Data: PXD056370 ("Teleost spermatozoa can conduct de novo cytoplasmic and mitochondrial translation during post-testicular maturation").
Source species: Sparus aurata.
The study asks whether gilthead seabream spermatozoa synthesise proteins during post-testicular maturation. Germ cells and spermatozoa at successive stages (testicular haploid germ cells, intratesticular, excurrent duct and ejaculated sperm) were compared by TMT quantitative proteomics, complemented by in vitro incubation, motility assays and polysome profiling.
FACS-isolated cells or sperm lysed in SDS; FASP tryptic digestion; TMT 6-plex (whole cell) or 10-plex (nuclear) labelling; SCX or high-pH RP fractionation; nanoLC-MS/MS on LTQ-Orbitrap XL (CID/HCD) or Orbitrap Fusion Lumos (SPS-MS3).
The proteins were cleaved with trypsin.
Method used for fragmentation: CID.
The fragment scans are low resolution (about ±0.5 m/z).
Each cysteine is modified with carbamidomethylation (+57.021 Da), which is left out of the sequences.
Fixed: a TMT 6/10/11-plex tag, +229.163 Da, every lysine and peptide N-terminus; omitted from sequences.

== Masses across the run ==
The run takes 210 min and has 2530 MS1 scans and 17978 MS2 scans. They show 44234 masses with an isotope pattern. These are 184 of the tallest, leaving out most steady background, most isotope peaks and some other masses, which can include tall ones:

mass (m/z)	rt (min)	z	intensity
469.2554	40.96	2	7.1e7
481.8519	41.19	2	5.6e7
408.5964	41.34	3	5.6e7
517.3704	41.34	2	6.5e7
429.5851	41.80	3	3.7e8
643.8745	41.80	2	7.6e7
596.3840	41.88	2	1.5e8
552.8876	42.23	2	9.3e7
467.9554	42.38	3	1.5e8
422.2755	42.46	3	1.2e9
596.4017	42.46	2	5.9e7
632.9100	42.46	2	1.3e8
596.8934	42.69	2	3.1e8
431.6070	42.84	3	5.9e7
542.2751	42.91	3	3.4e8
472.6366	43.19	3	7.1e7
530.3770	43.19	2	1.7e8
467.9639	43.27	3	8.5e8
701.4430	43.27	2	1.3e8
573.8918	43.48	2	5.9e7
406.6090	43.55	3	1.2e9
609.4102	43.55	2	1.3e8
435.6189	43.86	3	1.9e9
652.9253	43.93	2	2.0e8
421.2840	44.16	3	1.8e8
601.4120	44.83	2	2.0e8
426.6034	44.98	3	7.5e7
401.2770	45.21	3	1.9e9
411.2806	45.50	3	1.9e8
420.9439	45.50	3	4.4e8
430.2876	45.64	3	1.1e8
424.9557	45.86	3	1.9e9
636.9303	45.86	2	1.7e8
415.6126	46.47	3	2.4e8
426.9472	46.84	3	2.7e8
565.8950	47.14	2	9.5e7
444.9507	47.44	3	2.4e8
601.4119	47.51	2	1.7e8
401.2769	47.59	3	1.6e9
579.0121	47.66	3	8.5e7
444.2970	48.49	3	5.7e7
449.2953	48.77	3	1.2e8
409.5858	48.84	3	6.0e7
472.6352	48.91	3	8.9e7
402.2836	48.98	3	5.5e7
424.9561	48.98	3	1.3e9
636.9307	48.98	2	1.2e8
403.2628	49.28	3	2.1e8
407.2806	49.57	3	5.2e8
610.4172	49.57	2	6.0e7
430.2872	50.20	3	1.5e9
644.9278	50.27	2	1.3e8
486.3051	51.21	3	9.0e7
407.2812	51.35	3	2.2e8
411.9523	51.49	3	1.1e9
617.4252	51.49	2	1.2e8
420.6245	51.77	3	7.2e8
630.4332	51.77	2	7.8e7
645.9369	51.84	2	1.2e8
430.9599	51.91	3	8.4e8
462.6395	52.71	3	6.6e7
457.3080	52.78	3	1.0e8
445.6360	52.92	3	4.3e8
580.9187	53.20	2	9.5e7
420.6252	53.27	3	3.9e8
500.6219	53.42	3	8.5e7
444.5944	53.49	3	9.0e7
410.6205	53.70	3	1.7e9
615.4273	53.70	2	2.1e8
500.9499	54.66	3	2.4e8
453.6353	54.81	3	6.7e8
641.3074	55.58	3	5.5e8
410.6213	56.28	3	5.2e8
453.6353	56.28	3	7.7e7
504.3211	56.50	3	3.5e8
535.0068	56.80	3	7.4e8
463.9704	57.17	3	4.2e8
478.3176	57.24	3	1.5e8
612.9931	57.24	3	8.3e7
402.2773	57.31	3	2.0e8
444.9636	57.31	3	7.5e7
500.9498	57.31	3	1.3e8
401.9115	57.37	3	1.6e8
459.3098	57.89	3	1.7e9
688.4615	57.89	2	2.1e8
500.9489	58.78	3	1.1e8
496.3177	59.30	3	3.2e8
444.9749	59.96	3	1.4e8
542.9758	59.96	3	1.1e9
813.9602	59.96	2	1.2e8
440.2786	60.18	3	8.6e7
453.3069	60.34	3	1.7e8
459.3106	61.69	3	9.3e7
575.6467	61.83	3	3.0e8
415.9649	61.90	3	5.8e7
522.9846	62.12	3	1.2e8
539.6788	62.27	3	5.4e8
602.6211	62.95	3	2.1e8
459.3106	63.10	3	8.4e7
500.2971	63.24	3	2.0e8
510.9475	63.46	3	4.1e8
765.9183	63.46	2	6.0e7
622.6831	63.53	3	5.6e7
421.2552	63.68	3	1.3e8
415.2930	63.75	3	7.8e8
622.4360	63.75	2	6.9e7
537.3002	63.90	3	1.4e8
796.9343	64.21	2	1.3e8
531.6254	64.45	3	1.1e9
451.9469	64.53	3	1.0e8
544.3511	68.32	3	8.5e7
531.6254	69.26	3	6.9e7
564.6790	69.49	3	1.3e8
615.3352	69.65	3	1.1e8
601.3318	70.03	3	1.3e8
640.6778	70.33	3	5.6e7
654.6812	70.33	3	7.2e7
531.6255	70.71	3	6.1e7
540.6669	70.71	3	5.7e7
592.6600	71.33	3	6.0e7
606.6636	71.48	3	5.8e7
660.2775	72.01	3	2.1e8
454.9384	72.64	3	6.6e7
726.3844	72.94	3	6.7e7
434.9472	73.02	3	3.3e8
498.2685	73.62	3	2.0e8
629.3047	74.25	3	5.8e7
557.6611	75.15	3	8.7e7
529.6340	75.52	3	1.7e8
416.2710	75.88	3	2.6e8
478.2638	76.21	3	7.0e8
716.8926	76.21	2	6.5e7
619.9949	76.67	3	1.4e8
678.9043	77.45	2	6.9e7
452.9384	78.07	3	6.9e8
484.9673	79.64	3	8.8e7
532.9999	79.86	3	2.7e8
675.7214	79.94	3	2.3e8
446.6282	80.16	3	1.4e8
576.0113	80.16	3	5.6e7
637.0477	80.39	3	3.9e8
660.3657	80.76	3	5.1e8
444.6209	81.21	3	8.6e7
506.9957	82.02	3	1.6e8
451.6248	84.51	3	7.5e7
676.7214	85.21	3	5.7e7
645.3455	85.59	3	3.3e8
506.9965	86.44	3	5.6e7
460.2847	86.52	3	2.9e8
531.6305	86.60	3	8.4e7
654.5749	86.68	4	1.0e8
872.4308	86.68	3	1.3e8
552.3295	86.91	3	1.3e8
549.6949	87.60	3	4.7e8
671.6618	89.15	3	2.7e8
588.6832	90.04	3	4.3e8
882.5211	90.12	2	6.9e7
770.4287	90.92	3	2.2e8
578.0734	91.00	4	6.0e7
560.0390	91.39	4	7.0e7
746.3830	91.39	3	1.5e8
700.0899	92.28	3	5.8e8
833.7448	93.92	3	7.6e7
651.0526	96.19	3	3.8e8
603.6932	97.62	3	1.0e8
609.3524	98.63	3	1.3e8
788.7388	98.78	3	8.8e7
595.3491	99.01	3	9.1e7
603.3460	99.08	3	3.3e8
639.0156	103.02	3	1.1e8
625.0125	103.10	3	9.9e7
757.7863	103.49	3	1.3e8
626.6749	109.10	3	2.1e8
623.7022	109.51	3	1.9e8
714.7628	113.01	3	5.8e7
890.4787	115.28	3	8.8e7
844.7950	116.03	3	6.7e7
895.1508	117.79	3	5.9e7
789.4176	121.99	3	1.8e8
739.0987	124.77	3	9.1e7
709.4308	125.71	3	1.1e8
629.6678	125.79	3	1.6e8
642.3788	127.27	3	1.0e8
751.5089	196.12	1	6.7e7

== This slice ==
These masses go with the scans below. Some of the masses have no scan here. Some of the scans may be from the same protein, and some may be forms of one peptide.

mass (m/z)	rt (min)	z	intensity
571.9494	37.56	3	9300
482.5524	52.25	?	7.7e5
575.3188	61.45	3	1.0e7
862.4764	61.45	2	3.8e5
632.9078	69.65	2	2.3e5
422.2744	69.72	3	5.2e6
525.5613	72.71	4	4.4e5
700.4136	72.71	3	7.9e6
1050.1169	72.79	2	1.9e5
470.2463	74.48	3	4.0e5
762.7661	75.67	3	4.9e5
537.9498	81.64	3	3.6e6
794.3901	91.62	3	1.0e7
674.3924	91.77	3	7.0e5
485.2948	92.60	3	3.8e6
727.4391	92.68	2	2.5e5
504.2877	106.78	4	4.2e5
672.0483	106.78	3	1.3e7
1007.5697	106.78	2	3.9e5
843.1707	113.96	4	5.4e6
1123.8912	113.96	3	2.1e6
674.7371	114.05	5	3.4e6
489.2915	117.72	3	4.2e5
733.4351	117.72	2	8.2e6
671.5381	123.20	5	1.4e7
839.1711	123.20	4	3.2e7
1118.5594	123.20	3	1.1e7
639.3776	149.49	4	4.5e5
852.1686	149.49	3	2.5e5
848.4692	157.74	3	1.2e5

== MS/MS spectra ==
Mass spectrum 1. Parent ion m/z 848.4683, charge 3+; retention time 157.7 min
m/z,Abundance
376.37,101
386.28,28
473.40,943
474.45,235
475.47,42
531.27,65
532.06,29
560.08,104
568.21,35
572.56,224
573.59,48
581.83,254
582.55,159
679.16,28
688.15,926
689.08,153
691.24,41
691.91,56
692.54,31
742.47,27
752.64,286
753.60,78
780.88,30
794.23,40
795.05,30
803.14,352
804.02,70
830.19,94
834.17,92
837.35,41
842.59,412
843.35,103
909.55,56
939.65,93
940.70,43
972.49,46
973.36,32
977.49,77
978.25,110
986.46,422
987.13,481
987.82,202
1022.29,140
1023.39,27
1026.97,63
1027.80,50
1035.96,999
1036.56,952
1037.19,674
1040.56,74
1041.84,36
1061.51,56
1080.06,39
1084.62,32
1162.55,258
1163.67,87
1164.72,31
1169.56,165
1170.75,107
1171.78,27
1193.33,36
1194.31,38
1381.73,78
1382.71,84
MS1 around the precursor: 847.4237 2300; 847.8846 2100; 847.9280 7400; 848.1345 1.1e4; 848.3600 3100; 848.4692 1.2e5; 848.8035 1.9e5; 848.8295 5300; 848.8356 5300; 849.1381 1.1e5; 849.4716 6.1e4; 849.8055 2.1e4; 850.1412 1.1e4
Interpreted peaks: no assignments
Sequence: not identified

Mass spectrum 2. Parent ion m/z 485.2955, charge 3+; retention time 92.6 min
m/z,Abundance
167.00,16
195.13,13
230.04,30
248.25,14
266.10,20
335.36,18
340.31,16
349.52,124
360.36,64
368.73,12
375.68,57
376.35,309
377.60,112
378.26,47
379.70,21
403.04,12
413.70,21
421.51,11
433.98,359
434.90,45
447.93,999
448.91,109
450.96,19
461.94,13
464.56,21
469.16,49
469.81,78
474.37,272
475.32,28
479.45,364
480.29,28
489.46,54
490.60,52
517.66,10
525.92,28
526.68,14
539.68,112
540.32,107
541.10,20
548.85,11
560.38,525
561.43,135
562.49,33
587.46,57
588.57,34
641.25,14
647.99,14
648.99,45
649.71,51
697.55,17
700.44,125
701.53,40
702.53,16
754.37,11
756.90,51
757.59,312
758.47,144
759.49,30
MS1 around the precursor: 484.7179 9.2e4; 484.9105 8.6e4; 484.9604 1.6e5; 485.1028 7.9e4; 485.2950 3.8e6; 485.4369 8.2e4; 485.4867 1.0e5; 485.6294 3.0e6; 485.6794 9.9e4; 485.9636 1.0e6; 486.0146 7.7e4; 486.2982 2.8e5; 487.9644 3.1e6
Interpreted peaks: 349.52 = y4(2+), 376.35 = y1, 377.60 = y5(2+), 447.93 = b6(2+), 474.37 = b2, 475.32 = b2 M+1, 479.45 = parent-H2O(3+), 489.46 = y2, 539.68 = y8-H2O(2+) or b8(2+), 560.38 = y3, 561.43 = y3 M+1, 587.46 = b3, 700.44 = b4, 701.53 = b4 M+1, 757.59 = b5, 758.47 = b5 M+1
Sequence: EDLLGHALK, secure
Source protein: Phosphoserine aminotransferase (PSAT1, A0A671XPG8)

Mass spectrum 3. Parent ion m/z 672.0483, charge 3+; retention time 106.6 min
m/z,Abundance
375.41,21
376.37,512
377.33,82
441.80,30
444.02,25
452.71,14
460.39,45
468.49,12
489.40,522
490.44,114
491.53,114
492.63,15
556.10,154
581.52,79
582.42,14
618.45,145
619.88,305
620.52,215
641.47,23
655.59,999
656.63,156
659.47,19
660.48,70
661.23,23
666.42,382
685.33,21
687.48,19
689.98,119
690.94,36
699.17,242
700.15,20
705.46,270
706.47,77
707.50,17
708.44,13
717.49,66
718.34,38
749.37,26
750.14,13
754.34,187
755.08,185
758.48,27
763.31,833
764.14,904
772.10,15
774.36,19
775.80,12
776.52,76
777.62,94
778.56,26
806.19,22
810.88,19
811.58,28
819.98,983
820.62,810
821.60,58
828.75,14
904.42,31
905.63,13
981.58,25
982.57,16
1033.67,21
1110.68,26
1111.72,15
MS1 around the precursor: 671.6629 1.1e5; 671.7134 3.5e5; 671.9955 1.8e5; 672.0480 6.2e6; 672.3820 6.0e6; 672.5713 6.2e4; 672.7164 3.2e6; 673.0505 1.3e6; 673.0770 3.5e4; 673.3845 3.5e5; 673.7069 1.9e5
Interpreted peaks: 376.37 = y1, 377.33 = y1 M+1, 441.80 = b6(2+), 489.40 = y2, 490.44 = y2 M+1, 556.10 = b8(2+), 581.52 = b3, 582.42 = b3 M+1, 618.45 = y3, 619.88 = b9(2+), 655.59 = b10(2+), 666.42 = parent-H2O(3+), 689.98 = b11-H2O(2+), 699.17 = b11(2+), 705.46 = y4, 706.47 = y4 M+1, 754.34 = b12-H2O(2+), 758.48 = y5-H2O, 763.31 = b12(2+), 776.52 = y5, 819.98 = b13(2+), 981.58 = b7, 982.57 = b7 M+1, 1033.67 = y7, 1110.68 = b8, 1111.72 = b8 M+1
Sequence: THLPGFVEQASELK, secure
Source protein: Peroxiredoxin-5 (PRDX5, G0T336)

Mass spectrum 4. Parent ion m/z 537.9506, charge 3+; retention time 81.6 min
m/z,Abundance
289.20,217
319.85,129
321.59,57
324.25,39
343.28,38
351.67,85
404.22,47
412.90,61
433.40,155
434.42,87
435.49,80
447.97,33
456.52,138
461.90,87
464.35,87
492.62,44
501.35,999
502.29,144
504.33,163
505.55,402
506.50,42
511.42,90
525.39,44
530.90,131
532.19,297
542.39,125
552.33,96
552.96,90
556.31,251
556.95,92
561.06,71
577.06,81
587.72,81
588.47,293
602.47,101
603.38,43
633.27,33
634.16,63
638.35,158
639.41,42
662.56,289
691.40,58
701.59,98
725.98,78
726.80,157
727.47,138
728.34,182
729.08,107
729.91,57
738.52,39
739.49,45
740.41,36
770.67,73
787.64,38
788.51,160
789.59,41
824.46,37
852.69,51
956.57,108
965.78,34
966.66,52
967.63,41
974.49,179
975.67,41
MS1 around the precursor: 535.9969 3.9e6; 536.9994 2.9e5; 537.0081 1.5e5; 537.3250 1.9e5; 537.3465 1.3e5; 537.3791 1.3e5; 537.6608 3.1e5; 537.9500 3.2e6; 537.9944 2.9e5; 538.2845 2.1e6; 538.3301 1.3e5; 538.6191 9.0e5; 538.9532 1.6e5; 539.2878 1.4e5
Interpreted peaks: 289.20 = y3, 319.85 = y6(2+), 404.22 = y4, 412.90 = y7(2+), 456.52 = y8(2+), 501.35 = y5, 502.29 = y5 M+1, 556.31 = b8(2+), 588.47 = b4, 638.35 = y6, 639.41 = y6 M+1, 662.56 = b10(2+), 701.59 = b5, 788.51 = b6, 789.59 = b6 M+1, 824.46 = y7, 956.57 = b7-H2O, 974.49 = b7, 975.67 = b7 M+1
Sequence: TVTGLSWHPDGGR, secure
Source protein: Dynein, axonemal, intermediate chain 2b (dnai2b, A0A671WXN0)

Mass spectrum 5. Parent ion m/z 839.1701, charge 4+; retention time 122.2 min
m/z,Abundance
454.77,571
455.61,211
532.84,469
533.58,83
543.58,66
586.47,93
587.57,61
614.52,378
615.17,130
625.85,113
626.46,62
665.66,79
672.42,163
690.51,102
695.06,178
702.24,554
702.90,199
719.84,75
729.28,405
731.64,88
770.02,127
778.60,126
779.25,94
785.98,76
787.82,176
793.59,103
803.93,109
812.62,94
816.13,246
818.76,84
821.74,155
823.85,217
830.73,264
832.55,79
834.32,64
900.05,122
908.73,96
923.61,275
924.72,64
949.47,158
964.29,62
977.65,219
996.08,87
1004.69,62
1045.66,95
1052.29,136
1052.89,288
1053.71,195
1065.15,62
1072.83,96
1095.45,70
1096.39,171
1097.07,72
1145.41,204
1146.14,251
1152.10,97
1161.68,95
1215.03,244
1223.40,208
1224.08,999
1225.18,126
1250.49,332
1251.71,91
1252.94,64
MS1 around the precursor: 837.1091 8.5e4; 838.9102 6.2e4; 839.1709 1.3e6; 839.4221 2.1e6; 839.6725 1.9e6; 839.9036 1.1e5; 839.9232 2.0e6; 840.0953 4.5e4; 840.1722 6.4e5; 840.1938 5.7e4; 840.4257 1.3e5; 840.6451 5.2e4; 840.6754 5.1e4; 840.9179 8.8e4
Interpreted peaks: 454.77 = y6(2+), 532.84 = y7(2+), 543.58 = b3, 586.47 = y3, 614.52 = y8(2+), 672.42 = b4-H2O, 690.51 = b4, 702.24 = y15(3+), 729.28 = y10(2+), 778.60 = y11(2+), 834.32 = b13(2+), 900.05 = b14(2+), 908.73 = y6, 949.47 = b15(2+) or a7, 977.65 = b7, 1052.89 = y15(2+), 1096.39 = y16(2+), 1250.49 = b10
Sequence: SLLFTGEGESPCCMVDNYRPPQPLK, secure
Source protein: Carbonic anhydrase (cahz, A0A671VMP8)

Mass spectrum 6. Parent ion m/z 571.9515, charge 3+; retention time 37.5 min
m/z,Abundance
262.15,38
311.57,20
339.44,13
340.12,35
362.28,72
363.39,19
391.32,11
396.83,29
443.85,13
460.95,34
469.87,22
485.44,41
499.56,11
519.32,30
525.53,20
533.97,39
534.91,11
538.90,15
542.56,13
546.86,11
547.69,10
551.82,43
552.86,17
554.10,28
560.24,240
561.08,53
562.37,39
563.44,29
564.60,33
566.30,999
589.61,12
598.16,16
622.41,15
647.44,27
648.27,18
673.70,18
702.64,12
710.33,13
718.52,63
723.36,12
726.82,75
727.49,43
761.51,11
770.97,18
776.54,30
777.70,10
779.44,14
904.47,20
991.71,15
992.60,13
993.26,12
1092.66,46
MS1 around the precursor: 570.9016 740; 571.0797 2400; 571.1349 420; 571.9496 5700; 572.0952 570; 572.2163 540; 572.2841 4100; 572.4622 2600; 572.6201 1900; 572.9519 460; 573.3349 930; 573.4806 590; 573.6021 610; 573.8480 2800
Interpreted peaks: 262.15 = y2, 362.28 = b5(2+), 396.83 = b6-H2O(2+), 469.87 = b7(2+), 485.44 = b3, 519.32 = y4, 525.53 = b8-H2O(2+), 566.30 = parent-H2O(3+), 647.44 = y5, 776.54 = y6, 777.70 = y6 M+1, 904.47 = y7, 1092.66 = y9
Sequence: SPAHTSQEQQESR, favoured
Source protein: Tweety family member 1 (leng9, A0A671XMB9), if the peptide is right

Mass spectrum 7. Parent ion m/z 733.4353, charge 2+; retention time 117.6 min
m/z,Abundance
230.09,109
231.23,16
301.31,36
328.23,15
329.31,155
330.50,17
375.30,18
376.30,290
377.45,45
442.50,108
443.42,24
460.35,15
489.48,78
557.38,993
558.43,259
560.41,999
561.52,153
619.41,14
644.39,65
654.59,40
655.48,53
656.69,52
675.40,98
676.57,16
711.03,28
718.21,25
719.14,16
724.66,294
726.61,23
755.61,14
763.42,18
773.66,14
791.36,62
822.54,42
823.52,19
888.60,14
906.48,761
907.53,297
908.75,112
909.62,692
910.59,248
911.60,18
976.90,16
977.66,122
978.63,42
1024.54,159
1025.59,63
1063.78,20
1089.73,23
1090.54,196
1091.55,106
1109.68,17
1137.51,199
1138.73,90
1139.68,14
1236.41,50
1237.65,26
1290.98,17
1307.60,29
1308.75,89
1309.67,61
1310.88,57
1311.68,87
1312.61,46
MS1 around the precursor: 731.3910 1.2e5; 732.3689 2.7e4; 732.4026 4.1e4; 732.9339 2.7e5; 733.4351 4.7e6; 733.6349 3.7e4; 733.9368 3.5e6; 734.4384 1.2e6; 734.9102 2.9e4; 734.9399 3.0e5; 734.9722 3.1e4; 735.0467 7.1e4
Interpreted peaks: 301.31 = a1, 329.31 = b1, 376.30 = y1, 377.45 = y1 M+1, 442.50 = b2, 443.42 = b2 M+1, 489.48 = y2, 557.38 = b3, 558.43 = b3 M+1, 560.41 = y3, 561.52 = y3 M+1, 644.39 = b4, 675.40 = y4, 676.57 = y4 M+1, 724.66 = parent-H2O(2+), 791.36 = b5, 822.54 = y5, 823.52 = y5 M+1, 906.48 = b6, 907.53 = b6 M+1, 909.62 = y6, 910.59 = y6 M+1, 977.66 = b7, 978.63 = b7 M+1, 1024.54 = y7, 1025.59 = y7 M+1, 1090.54 = b8, 1091.55 = b8 M+1, 1137.51 = y8
Sequence: VLDSFDAIK, secure
Source protein: Carbonic anhydrase (cahz, A0A671VMP8)

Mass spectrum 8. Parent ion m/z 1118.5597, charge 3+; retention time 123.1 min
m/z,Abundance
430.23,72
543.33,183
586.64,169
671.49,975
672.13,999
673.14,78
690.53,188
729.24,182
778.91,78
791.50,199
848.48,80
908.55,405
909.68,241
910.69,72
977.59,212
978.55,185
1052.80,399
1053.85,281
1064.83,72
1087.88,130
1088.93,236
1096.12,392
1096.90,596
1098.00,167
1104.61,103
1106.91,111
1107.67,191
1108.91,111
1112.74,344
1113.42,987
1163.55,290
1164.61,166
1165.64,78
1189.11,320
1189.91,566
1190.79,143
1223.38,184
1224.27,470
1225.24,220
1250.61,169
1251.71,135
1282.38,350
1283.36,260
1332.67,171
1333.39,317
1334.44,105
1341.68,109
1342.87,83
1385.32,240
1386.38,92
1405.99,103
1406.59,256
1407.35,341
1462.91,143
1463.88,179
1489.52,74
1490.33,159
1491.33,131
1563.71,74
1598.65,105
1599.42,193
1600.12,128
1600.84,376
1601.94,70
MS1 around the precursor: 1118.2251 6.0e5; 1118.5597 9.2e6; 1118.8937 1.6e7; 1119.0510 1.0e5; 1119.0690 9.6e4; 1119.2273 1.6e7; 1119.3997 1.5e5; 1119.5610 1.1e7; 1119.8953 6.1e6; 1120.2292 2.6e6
The same neutral mass as scan 5, at another charge. Recurring here: that scan's b7, b10, y3, y6, y10(2+), y11(2+), y15(2+) and y16(2+).
Interpreted peaks: 430.23 = b2, 543.33 = b3, 586.64 = y3, 671.49 = y9(2+), 690.53 = b4, 729.24 = y10(2+), 778.91 = y11(2+), 791.50 = b5, 848.48 = b6, 908.55 = y6, 909.68 = y6 M+1, 977.59 = b7, 1052.80 = y15(2+), 1064.83 = y7, 1096.12 = y16(2+), 1112.74 = parent-H2O(3+), 1163.55 = b9, 1164.61 = b9 M+1, 1189.11 = y18(2+), 1223.38 = b19(2+), 1250.61 = b10, 1251.71 = b10 M+1, 1282.38 = y20(2+), 1332.67 = y21(2+), 1341.68 = y9, 1342.87 = y9 M+1, 1406.59 = y22(2+), 1462.91 = y23(2+)
Sequence: SLLFTGEGESPCCMVDNYRPPQPLK, secure
Source protein: Carbonic anhydrase (cahz, A0A671VMP8)

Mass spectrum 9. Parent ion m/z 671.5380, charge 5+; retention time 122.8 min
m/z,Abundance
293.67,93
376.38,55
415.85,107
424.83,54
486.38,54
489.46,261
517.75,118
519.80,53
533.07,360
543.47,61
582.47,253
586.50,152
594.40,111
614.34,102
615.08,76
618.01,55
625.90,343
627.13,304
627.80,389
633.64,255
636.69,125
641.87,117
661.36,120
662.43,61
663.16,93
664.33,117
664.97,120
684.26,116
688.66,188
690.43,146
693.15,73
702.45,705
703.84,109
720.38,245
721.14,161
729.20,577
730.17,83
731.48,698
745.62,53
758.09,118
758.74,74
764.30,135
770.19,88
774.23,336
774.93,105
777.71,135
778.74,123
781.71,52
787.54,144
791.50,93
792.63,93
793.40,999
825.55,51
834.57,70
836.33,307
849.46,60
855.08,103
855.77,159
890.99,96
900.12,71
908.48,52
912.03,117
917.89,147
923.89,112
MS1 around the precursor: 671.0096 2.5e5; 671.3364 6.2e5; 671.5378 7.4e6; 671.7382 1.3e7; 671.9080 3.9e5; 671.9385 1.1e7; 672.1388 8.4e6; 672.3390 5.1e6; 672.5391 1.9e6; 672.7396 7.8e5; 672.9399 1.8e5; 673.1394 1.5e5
Same neutral mass as scan 5, in a different charge state. The peaks in common include scan 5's b4, b13(2+), b14(2+), y3, y6, y7(2+), y10(2+) and y15(3+).
Interpreted peaks: 376.38 = y1, 489.46 = y2, 533.07 = y7(2+), 543.47 = b3, 586.50 = y3, 690.43 = b4, 702.45 = y15(3+), 729.20 = y10(2+), 731.48 = y16(3+), 745.62 = b12-H2O(2+), 774.23 = y17(3+), 791.50 = b5, 793.40 = y18(3+), 825.55 = b13-H2O(2+), 834.57 = b13(2+), 836.33 = y19(3+), 900.12 = b14(2+), 908.48 = y6
Sequence: SLLFTGEGESPCCMVDNYRPPQPLK, secure
Source protein: Carbonic anhydrase (cahz, A0A671VMP8)

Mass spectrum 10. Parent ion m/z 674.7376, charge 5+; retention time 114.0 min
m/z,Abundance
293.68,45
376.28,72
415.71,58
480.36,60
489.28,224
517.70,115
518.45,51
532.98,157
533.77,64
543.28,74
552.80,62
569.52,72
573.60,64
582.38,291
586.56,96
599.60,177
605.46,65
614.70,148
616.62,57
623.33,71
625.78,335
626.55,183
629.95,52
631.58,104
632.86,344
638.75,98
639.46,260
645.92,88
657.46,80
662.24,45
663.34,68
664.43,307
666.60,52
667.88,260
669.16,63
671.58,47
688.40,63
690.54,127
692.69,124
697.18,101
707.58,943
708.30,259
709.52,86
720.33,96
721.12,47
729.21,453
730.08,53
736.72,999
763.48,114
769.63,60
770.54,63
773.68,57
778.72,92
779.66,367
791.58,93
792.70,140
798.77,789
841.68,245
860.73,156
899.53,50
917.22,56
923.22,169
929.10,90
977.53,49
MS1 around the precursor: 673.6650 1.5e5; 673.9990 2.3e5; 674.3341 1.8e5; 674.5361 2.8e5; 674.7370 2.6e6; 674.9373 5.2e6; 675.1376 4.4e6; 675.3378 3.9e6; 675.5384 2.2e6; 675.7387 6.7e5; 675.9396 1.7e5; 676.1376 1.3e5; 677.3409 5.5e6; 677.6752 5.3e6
Against scan 8, the neutral mass is about 15.99 Da heavier. The peaks in common include scan 8's b3, b4, b5, b7, y3, y10(2+) and y11(2+).
Interpreted peaks: 376.28 = y1, 489.28 = y2, 532.98 = y7(2+), 543.28 = b3, 586.56 = y3, 625.78 = b10(2+), 690.54 = b4, 707.58 = y15(3+), 729.21 = y10(2+), 736.72 = y16(3+), 763.48 = a5, 778.72 = y11(2+), 779.66 = y17(3+), 791.58 = b5, 798.77 = y18(3+), 841.68 = y19(3+), 860.73 = y20(3+), 977.53 = b7
Sequence: SLLFTGEGESPCCM[+15.9949]VDNYRPPQPLK, secure
Source protein: Carbonic anhydrase (cahz, A0A671VMP8)

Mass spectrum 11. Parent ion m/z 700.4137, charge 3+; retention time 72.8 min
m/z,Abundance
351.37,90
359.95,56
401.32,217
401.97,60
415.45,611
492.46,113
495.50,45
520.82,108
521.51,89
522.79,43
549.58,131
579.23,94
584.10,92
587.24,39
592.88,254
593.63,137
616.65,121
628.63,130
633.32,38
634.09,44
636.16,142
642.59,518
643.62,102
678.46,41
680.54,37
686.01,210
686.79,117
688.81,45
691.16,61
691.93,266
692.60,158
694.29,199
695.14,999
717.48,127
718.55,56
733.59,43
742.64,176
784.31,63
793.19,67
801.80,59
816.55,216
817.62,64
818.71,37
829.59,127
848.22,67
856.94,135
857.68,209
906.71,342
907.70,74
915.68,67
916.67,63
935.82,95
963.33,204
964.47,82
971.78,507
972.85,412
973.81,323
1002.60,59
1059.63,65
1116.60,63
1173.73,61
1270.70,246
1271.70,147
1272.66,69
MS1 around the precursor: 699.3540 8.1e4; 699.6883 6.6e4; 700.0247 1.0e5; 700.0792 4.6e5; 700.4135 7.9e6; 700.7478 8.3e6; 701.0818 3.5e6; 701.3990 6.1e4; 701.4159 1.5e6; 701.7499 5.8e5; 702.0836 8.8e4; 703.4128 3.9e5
Interpreted peaks: 351.37 = b2(2+), 415.45 = b3(2+), 492.46 = b5(2+), 520.82 = b6(2+), 549.58 = b7(2+), 584.10 = b8-H2O(2+), 592.88 = b8(2+), 616.65 = y5, 636.16 = y13(2+), 642.59 = b9(2+), 691.93 = b10(2+), 717.48 = y6, 718.55 = y6 M+1, 733.59 = b11-H2O(2+), 742.64 = b11(2+), 793.19 = b12(2+), 816.55 = y7, 817.62 = y7 M+1, 829.59 = b3, 848.22 = b13-H2O(2+), 856.94 = b13(2+), 906.71 = b14(2+), 915.68 = y8, 963.33 = b15(2+), 1002.60 = y9, 1059.63 = y10, 1116.60 = y11, 1173.73 = y12, 1270.70 = y13, 1271.70 = y13 M+1
Sequence: KNQPGGGSVVTTQVIR, secure
Source protein: Plac8 onzin related protein 1 (A0A671W3Y9)

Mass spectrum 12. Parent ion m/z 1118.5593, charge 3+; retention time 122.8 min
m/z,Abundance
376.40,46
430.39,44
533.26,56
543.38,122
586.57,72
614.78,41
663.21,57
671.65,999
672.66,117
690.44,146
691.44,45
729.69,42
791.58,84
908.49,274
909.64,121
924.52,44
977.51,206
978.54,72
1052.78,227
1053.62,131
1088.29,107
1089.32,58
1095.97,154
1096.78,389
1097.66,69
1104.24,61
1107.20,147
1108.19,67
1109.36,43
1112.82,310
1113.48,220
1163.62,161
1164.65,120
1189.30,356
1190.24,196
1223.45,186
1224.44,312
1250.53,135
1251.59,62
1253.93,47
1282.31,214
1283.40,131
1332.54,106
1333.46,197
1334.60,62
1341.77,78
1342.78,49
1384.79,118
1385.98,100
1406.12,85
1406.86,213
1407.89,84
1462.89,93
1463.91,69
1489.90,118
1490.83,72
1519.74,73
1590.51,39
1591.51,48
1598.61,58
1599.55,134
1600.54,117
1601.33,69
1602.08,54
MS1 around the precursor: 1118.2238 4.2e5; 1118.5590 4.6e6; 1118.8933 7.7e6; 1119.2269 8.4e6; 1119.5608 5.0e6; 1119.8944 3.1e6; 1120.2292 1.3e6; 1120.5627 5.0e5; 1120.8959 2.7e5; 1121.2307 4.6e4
The same precursor as scan 8 and at about the same time. Recurring here: scan 8's y9(2+), y15(2+), y16(2+), y18(2+), y20(2+), y21(2+), y22(2+) and y23(2+).
Interpreted peaks: 376.40 = y1, 430.39 = b2, 543.38 = b3, 671.65 = y9(2+), 690.44 = b4, 691.44 = b4 M+1, 791.58 = b5, 908.49 = y6, 909.64 = y6 M+1, 977.51 = b7, 978.54 = b7 M+1, 1052.78 = y15(2+), 1095.97 = y16(2+), 1112.82 = parent-H2O(3+), 1163.62 = b9, 1164.65 = b9 M+1, 1189.30 = y18(2+), 1223.45 = b19(2+), 1250.53 = b10, 1251.59 = b10 M+1, 1282.31 = y20(2+), 1332.54 = y21(2+), 1341.77 = y9, 1342.78 = y9 M+1, 1384.79 = b22(2+), 1406.12 = y22(2+), 1462.89 = y23(2+), 1489.90 = b24(2+), 1519.74 = y24(2+)
Sequence: SLLFTGEGESPCCMVDNYRPPQPLK, secure
Source protein: Carbonic anhydrase (cahz, A0A671VMP8)

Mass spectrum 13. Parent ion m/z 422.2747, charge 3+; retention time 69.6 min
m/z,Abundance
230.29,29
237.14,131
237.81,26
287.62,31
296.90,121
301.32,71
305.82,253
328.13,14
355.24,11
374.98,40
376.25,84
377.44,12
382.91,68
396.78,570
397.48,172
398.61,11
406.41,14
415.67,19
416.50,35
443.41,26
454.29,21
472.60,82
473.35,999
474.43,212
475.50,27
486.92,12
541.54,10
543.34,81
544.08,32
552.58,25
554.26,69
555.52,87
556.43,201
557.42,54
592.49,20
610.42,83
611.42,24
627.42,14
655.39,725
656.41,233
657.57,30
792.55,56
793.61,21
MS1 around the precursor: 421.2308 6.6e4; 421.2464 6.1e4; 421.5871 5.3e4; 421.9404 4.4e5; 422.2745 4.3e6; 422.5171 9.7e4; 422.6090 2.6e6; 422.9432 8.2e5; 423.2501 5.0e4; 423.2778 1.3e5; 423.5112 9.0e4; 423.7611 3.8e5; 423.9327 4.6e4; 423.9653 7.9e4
Interpreted peaks: 237.14 = y2(2+) or y4(3+), 301.32 = a1, 305.82 = y3(2+), 376.25 = y1, 377.44 = y1 M+1, 396.78 = b5(2+), 443.41 = b2, 473.35 = y2, 474.43 = y2 M+1, 556.43 = b3, 557.42 = b3 M+1, 610.42 = y3, 611.42 = y3 M+1, 655.39 = b4, 656.41 = b4 M+1, 792.55 = b5, 793.61 = b5 M+1
Sequence: VNIVHPK, secure
Source protein: Phosphoserine aminotransferase (PSAT1, A0A671XPG8)

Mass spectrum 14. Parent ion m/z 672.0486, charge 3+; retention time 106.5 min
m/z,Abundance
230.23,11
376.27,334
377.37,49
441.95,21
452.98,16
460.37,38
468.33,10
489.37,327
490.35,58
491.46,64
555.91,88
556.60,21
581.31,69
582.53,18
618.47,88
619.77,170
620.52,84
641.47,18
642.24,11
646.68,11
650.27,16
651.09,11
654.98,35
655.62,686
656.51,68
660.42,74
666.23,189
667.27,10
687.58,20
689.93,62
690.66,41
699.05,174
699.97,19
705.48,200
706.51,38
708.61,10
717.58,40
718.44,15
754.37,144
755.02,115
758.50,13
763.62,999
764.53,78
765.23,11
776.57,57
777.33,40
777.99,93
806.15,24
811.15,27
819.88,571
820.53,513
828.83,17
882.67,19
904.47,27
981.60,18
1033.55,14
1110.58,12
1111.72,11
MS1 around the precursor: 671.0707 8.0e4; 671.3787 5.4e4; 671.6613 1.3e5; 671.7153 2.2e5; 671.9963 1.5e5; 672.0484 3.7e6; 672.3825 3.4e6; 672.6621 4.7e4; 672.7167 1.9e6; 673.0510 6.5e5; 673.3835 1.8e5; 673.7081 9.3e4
The same precursor as scan 3 and at about the same time. The peaks in common include scan 3's b12(2+), b13(2+), y1, y2, y3, y4, y5 and y7.
Interpreted peaks: 376.27 = y1, 377.37 = y1 M+1, 441.95 = b6(2+), 468.33 = b2, 489.37 = y2, 490.35 = y2 M+1, 491.46 = b7(2+), 555.91 = b8(2+), 581.31 = b3, 618.47 = y3, 619.77 = b9(2+), 655.62 = b10(2+), 666.23 = parent-H2O(3+), 689.93 = b11-H2O(2+), 699.05 = b11(2+), 705.48 = y4, 706.51 = y4 M+1, 754.37 = b12-H2O(2+), 763.62 = b12(2+), 776.57 = y5, 811.15 = b13-H2O(2+), 819.88 = b13(2+), 904.47 = y6, 981.60 = b7, 1033.55 = y7
Sequence: THLPGFVEQASELK, secure
Source protein: Peroxiredoxin-5 (PRDX5, G0T336)

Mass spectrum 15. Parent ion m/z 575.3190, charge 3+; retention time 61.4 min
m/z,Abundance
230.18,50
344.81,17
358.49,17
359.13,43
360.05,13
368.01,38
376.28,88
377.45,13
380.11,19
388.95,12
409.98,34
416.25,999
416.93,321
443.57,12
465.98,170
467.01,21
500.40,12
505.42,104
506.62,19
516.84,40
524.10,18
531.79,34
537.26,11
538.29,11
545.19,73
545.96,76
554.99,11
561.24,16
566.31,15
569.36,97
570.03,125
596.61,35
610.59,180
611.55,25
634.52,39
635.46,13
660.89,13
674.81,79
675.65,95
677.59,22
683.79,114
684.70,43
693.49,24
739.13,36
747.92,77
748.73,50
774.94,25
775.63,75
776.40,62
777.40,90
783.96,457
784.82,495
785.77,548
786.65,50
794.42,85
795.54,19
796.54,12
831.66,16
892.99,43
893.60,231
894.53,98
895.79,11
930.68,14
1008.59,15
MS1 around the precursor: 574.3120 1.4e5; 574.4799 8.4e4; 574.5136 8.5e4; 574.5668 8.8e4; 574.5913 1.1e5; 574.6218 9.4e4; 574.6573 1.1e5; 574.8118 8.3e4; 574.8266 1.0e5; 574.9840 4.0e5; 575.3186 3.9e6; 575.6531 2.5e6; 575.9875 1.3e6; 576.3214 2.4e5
Interpreted peaks: 376.28 = y1, 377.45 = y1 M+1, 416.25 = b3(2+), 465.98 = b4(2+), 505.42 = y2, 506.62 = y2 M+1, 545.96 = b5(2+), 569.36 = parent-H2O(3+), 610.59 = b6(2+), 634.52 = y3, 635.46 = y3 M+1, 683.79 = y7(2+), 777.40 = y4-NH3, 794.42 = y4, 795.54 = y4 M+1, 893.60 = y5, 894.53 = y5 M+1
Sequence: EKDVCEEK, secure
Source protein: Dynein, axonemal, intermediate chain 2b (dnai2b, A0A671WXN0)

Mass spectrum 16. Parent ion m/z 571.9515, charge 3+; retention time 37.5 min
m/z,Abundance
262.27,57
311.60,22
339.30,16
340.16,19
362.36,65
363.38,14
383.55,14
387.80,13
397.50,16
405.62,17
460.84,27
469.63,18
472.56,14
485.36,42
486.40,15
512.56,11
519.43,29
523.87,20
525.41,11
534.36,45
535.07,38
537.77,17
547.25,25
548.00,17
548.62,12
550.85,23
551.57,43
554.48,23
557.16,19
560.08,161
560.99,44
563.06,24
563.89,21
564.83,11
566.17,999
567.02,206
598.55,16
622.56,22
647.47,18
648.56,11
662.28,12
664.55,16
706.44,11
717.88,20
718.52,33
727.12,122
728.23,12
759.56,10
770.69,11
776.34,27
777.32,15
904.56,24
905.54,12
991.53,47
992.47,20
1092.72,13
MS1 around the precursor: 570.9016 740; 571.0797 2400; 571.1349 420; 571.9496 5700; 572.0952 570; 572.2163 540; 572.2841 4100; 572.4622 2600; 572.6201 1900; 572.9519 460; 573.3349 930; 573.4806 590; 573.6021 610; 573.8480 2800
Interpreted peaks: 262.27 = y2, 362.36 = b5(2+), 485.36 = b3, 486.40 = b3 M+1, 519.43 = y4, 534.36 = b8(2+), 566.17 = parent-H2O(3+), 622.56 = b4, 727.12 = b11(2+), 776.34 = y6, 777.32 = y6 M+1, 904.56 = y7, 905.54 = y7 M+1, 991.53 = y8, 992.47 = y8 M+1
Sequence: SPAHTSQEQQESR, probable
Source protein: Tweety family member 1 (leng9, A0A671XMB9)

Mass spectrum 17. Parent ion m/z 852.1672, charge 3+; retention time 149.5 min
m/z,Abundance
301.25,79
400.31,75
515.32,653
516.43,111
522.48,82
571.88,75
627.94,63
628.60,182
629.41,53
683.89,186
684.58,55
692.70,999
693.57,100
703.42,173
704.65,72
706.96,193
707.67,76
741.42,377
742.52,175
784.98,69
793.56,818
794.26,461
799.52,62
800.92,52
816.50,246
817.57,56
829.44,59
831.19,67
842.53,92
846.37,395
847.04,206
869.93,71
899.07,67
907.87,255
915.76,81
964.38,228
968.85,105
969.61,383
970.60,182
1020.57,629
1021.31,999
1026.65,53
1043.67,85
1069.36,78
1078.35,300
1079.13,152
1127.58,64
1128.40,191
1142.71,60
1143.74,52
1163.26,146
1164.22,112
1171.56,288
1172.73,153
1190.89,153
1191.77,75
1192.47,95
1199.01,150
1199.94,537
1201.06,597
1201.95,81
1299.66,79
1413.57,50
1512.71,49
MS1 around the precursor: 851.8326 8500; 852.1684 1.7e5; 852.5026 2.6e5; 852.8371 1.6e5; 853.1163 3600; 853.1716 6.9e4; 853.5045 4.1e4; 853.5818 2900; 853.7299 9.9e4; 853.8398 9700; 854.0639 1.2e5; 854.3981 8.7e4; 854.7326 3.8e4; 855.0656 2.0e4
Interpreted peaks: 301.25 = b1, 400.31 = b2, 515.32 = b3, 516.43 = b3 M+1, 522.48 = y7(2+), 571.88 = y8(2+), 628.60 = y9(2+), 683.89 = y10-NH3(2+) or y10-H2O(2+), 692.70 = y10(2+), 703.42 = y4, 706.96 = b11(2+), 741.42 = b5, 742.52 = b5 M+1, 793.56 = y12(2+), 799.52 = y5-NH3, 816.50 = y5, 817.57 = y5 M+1, 846.37 = parent-H2O(3+), 869.93 = b14(2+), 907.87 = y14(2+), 915.76 = y6, 964.38 = y15(2+), 969.61 = b7, 970.60 = b7 M+1, 1020.57 = y16(2+), 1026.65 = y7-NH3, 1043.67 = y7, 1078.35 = y17(2+), 1127.58 = y18(2+), 1142.71 = y8, 1143.74 = y8 M+1, 1171.56 = b9, 1172.73 = b9 M+1, 1190.89 = b18(2+), 1299.66 = b10
Sequence: AVDLLLDSDQIVQVLGNKR, secure
Source protein: Peroxiredoxin-5 (PRDX5, G0T336)

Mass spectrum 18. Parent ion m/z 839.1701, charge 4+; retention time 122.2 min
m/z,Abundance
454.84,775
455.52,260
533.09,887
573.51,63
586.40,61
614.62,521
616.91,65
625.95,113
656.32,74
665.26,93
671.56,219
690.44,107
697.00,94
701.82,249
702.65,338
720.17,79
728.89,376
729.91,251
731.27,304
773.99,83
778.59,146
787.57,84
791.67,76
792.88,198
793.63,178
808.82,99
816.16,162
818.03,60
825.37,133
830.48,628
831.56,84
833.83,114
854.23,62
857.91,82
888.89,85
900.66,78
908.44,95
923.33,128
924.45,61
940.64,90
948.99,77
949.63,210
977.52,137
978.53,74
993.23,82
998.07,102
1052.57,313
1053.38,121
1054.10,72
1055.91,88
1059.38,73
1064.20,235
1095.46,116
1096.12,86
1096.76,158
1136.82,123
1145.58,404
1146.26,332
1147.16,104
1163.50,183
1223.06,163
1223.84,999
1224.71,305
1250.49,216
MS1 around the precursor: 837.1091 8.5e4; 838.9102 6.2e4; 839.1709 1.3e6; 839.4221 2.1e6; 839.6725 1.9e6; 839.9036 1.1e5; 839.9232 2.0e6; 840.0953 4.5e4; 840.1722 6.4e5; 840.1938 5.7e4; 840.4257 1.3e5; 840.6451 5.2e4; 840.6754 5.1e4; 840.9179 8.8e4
The same precursor as scan 5 and at about the same time. Recurring here: scan 5's b10, y3, y6, y6(2+), y10(2+), y11(2+), y15(2+) and y16(2+).
Interpreted peaks: 454.84 = y6(2+), 586.40 = y3, 671.56 = y9(2+), 690.44 = b4, 728.89 = y10(2+), 731.27 = y16(3+), 778.59 = y11(2+), 825.37 = b13-H2O(2+), 888.89 = y21(3+), 908.44 = y6, 949.63 = b15(2+), 977.52 = b7, 978.53 = b7 M+1, 998.07 = b16-H2O(2+), 1052.57 = y15(2+), 1064.20 = b17(2+), 1096.12 = y16(2+), 1145.58 = b18(2+), 1163.50 = b9, 1223.84 = b19(2+), 1250.49 = b10
Sequence: SLLFTGEGESPCCMVDNYRPPQPLK, secure
Source protein: Carbonic anhydrase (cahz, A0A671VMP8)

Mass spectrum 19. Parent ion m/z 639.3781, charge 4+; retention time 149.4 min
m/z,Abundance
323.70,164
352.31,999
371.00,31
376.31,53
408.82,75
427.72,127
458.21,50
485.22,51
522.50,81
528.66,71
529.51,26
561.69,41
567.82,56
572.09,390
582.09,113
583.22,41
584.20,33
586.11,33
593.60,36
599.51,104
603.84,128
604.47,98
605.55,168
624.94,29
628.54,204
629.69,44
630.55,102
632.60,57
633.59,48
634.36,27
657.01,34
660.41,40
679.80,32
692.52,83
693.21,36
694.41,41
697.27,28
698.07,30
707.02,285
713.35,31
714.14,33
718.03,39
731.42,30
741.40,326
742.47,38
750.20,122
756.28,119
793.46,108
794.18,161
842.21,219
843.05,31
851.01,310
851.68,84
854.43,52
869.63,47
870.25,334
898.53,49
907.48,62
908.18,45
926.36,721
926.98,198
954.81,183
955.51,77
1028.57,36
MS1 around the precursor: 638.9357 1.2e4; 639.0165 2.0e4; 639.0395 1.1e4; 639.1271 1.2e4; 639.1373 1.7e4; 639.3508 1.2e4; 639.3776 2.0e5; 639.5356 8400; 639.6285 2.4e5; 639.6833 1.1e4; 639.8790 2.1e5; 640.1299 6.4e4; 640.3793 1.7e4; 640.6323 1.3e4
Same neutral mass as scan 17, in a different charge state and at about the same time. Recurring here: that scan's b5, b11(2+), b14(2+), y7(2+), y8(2+), y10(2+), y12(2+) and y14(2+).
Interpreted peaks: 323.70 = y3(2+), 352.31 = y4(2+), 522.50 = y7(2+), 572.09 = y8(2+), 605.55 = y14(3+), 628.54 = y9(2+) or b4, 692.52 = y10(2+), 707.02 = b11(2+), 741.40 = b5, 742.47 = b5 M+1, 750.20 = y11(2+), 756.28 = b12(2+), 793.46 = y12(2+), 842.21 = y13-H2O(2+), 851.01 = y13(2+), 854.43 = b6, 870.25 = b14(2+), 907.48 = y14(2+), 926.36 = b15(2+)
Sequence: AVDLLLDSDQIVQVLGNKR, secure
Source protein: Peroxiredoxin-5 (PRDX5, G0T336)

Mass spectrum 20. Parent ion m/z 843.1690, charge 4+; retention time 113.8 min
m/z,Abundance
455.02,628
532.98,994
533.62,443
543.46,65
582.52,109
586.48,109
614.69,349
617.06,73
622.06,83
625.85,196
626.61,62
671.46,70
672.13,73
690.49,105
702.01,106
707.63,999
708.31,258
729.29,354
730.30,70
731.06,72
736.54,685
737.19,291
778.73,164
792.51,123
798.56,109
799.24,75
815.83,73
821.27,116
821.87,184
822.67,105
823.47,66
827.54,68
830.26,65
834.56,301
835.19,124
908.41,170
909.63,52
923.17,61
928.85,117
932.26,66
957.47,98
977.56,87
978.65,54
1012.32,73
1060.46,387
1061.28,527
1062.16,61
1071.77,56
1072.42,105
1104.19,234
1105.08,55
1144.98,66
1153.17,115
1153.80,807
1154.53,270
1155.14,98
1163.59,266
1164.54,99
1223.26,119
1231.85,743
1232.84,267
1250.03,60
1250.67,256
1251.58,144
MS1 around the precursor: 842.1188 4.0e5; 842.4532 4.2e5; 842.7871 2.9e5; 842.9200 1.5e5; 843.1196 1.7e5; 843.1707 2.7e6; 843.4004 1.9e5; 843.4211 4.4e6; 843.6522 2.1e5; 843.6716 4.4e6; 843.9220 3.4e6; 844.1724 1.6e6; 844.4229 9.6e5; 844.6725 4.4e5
Same neutral mass as scan 10, in a different charge state and at about the same time. Recurring here: scan 10's b3, b4, b7, y3, y7(2+), y15(3+), y16(3+) and y18(3+).
Interpreted peaks: 455.02 = y6(2+), 532.98 = y7(2+), 543.46 = b3, 586.48 = y3, 614.69 = y8(2+), 671.46 = y9(2+), 690.49 = b4, 707.63 = y15(3+), 736.54 = y16(3+), 798.56 = y18(3+), 834.56 = b13(2+), 932.26 = y13(2+), 957.47 = b15(2+), 977.56 = b7, 978.65 = b7 M+1, 1012.32 = y14(2+), 1060.46 = y15(2+), 1072.42 = b17(2+), 1104.19 = y16(2+), 1153.80 = b18(2+), 1163.59 = b9, 1164.54 = b9 M+1, 1231.85 = b19(2+), 1250.67 = b10, 1251.58 = b10 M+1
Sequence: SLLFTGEGESPCCM[+15.9949]VDNYRPPQPLK, secure
Source protein: Carbonic anhydrase (cahz, A0A671VMP8)

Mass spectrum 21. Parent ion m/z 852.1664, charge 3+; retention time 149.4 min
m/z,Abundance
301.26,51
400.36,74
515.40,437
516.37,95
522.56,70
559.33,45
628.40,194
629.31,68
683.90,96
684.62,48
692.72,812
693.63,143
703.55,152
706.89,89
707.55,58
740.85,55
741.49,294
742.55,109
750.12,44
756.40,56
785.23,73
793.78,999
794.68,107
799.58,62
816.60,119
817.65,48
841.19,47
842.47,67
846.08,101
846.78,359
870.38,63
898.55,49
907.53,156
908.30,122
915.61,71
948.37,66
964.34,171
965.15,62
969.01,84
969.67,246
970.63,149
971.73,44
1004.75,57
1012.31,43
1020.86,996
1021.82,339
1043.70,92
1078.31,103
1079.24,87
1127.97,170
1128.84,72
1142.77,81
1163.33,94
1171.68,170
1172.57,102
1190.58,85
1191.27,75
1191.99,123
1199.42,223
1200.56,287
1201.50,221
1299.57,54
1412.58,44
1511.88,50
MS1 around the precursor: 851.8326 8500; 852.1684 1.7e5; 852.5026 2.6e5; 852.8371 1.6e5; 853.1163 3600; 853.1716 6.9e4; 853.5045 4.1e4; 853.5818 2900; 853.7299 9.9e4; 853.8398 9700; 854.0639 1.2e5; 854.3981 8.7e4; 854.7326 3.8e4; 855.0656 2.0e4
Same precursor as scan 17 and at about the same time. The peaks in common include scan 17's y8, y10(2+), y12(2+), y14(2+), y15(2+), y16(2+), y17(2+) and y18(2+).
Interpreted peaks: 301.26 = b1, 400.36 = b2, 515.40 = b3, 516.37 = b3 M+1, 522.56 = y7(2+), 628.40 = b4, 629.31 = b4 M+1, 692.72 = y10(2+), 703.55 = y4, 706.89 = b11(2+), 741.49 = b5, 742.55 = b5 M+1, 750.12 = y11(2+), 756.40 = b12(2+), 793.78 = y12(2+), 799.58 = y5-NH3, 816.60 = y5, 817.65 = y5 M+1, 907.53 = y14(2+), 915.61 = y6, 964.34 = y15(2+), 969.67 = b7, 970.63 = b7 M+1, 1020.86 = y16(2+), 1043.70 = y7, 1078.31 = y17(2+), 1127.97 = y18(2+), 1142.77 = y8, 1171.68 = b9, 1172.57 = b9 M+1, 1190.58 = b18(2+), 1511.88 = b12
Sequence: AVDLLLDSDQIVQVLGNKR, secure
Source protein: Peroxiredoxin-5 (PRDX5, G0T336)

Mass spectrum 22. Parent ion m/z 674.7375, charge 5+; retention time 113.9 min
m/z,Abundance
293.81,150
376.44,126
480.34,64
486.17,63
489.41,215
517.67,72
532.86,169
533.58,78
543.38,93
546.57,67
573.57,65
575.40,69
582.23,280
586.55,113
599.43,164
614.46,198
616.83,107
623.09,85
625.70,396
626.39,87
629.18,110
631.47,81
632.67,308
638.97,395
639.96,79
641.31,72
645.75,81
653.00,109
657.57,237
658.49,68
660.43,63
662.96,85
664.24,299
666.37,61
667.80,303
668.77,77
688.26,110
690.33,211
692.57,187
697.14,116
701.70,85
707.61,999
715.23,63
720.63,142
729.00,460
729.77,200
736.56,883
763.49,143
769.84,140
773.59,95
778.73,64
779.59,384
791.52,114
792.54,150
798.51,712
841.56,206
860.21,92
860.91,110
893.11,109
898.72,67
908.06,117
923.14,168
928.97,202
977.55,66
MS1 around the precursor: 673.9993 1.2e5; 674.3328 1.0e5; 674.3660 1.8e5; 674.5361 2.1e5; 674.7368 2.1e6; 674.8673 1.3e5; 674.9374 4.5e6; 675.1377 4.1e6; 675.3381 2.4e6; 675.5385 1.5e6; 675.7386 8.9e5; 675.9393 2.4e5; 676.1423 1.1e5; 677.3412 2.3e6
Same precursor as scan 10 and at about the same time. Shared peaks include that scan's y7(2+), y10(2+), y11(2+), y15(3+), y16(3+), y17(3+), y18(3+) and y19(3+).
Interpreted peaks: 293.81 = y3(2+), 376.44 = y1, 489.41 = y2, 532.86 = y7(2+), 543.38 = b3, 586.55 = y3, 614.46 = y8(2+), 690.33 = b4, 707.61 = y15(3+), 729.00 = y10(2+), 736.56 = y16(3+), 778.73 = y11(2+), 779.59 = y17(3+), 791.52 = b5, 798.51 = y18(3+), 841.56 = y19(3+), 908.06 = b14(2+), 977.55 = b7
Sequence: SLLFTGEGESPCCM[+15.9949]VDNYRPPQPLK, secure
Source protein: Carbonic anhydrase (cahz, A0A671VMP8)

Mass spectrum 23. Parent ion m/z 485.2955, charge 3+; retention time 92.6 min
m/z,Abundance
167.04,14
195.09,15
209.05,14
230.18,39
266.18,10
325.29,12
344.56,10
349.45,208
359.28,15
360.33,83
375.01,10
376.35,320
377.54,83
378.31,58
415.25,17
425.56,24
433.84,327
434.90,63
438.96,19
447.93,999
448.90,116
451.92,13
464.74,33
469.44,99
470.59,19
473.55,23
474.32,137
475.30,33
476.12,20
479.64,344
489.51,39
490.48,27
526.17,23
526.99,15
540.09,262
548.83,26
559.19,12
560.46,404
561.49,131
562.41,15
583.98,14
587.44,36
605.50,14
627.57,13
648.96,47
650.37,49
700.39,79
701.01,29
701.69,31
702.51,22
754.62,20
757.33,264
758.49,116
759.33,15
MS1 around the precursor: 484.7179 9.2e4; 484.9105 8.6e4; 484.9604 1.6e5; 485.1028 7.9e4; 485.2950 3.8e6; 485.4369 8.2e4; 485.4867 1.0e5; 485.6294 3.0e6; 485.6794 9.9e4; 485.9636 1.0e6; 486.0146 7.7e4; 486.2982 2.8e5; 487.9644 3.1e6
The same precursor as scan 2 and at about the same time. Recurring here: that scan's b2, b3, b4, b6(2+), y1, y2, y3 and y4(2+).
Interpreted peaks: 349.45 = y4(2+), 376.35 = y1, 377.54 = y1 M+1, 433.84 = y6(2+), 447.93 = b6(2+), 474.32 = b2, 475.30 = b2 M+1, 479.64 = parent-H2O(3+), 489.51 = y2, 540.09 = b8(2+), 560.46 = y3, 561.49 = y3 M+1, 587.44 = b3, 700.39 = b4
Sequence: EDLLGHALK, secure
Source protein: Phosphoserine aminotransferase (PSAT1, A0A671XPG8)

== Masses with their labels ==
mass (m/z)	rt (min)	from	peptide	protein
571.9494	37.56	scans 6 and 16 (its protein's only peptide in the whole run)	SPAHTSQEQQESR	leng9 (rests on one peptide)
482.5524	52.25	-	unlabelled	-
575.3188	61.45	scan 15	EKDVCEEK	dnai2b
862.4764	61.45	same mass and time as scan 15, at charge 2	EKDVCEEK	dnai2b
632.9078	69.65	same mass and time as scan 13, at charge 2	VNIVHPK	PSAT1
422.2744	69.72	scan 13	VNIVHPK	PSAT1
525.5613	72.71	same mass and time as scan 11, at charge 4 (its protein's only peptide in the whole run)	KNQPGGGSVVTTQVIR	Plac8 onzin related protein 1 (A0A671W3Y9) (rests on one peptide)
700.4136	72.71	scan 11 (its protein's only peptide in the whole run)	KNQPGGGSVVTTQVIR	Plac8 onzin related protein 1 (A0A671W3Y9) (rests on one peptide)
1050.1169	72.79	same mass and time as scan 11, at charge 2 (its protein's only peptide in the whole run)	KNQPGGGSVVTTQVIR	Plac8 onzin related protein 1 (A0A671W3Y9) (rests on one peptide)
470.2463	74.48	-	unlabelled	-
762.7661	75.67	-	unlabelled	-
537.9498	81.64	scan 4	TVTGLSWHPDGGR	dnai2b
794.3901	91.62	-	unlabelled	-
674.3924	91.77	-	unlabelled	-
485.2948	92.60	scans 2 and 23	EDLLGHALK	PSAT1
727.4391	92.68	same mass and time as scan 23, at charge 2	EDLLGHALK	PSAT1
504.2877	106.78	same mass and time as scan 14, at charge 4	THLPGFVEQASELK	PRDX5
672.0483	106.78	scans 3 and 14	THLPGFVEQASELK	PRDX5
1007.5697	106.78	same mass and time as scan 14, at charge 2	THLPGFVEQASELK	PRDX5
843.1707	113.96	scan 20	SLLFTGEGESPCCM[+15.9949]VDNYRPPQPLK	cahz
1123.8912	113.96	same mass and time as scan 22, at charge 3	SLLFTGEGESPCCM[+15.9949]VDNYRPPQPLK	cahz
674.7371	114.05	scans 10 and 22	SLLFTGEGESPCCM[+15.9949]VDNYRPPQPLK	cahz
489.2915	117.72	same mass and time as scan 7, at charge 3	VLDSFDAIK	cahz
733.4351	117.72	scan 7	VLDSFDAIK	cahz
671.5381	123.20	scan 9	SLLFTGEGESPCCMVDNYRPPQPLK	cahz
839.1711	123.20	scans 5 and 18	SLLFTGEGESPCCMVDNYRPPQPLK	cahz
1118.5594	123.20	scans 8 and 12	SLLFTGEGESPCCMVDNYRPPQPLK	cahz
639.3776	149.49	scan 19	AVDLLLDSDQIVQVLGNKR	PRDX5
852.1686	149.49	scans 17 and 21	AVDLLLDSDQIVQVLGNKR	PRDX5
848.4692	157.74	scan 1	unlabelled	-

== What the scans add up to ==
- Scans 2, 13 and 23: 2 peptides of Phosphoserine aminotransferase (PSAT1, A0A671XPG8). These scans cover residues 120-126 and 213-221 of its 368 residues.
- Scans 3, 14, 17, 19 and 21: 2 peptides of Peroxiredoxin-5 (PRDX5, G0T336). These scans cover residues 78-91 and 135-153 of its 190 residues.
- Scans 4 and 15: 2 peptides of Dynein, axonemal, intermediate chain 2b (dnai2b, A0A671WXN0). These scans cover residues 164-176 and 574-581 of its 595 residues.
- Scans 5, 7, 8, 9, 10, 12, 18, 20 and 22: 2 peptides of Carbonic anhydrase (cahz, A0A671VMP8). These scans cover residues 159-167 and 227-251 of its 273 residues.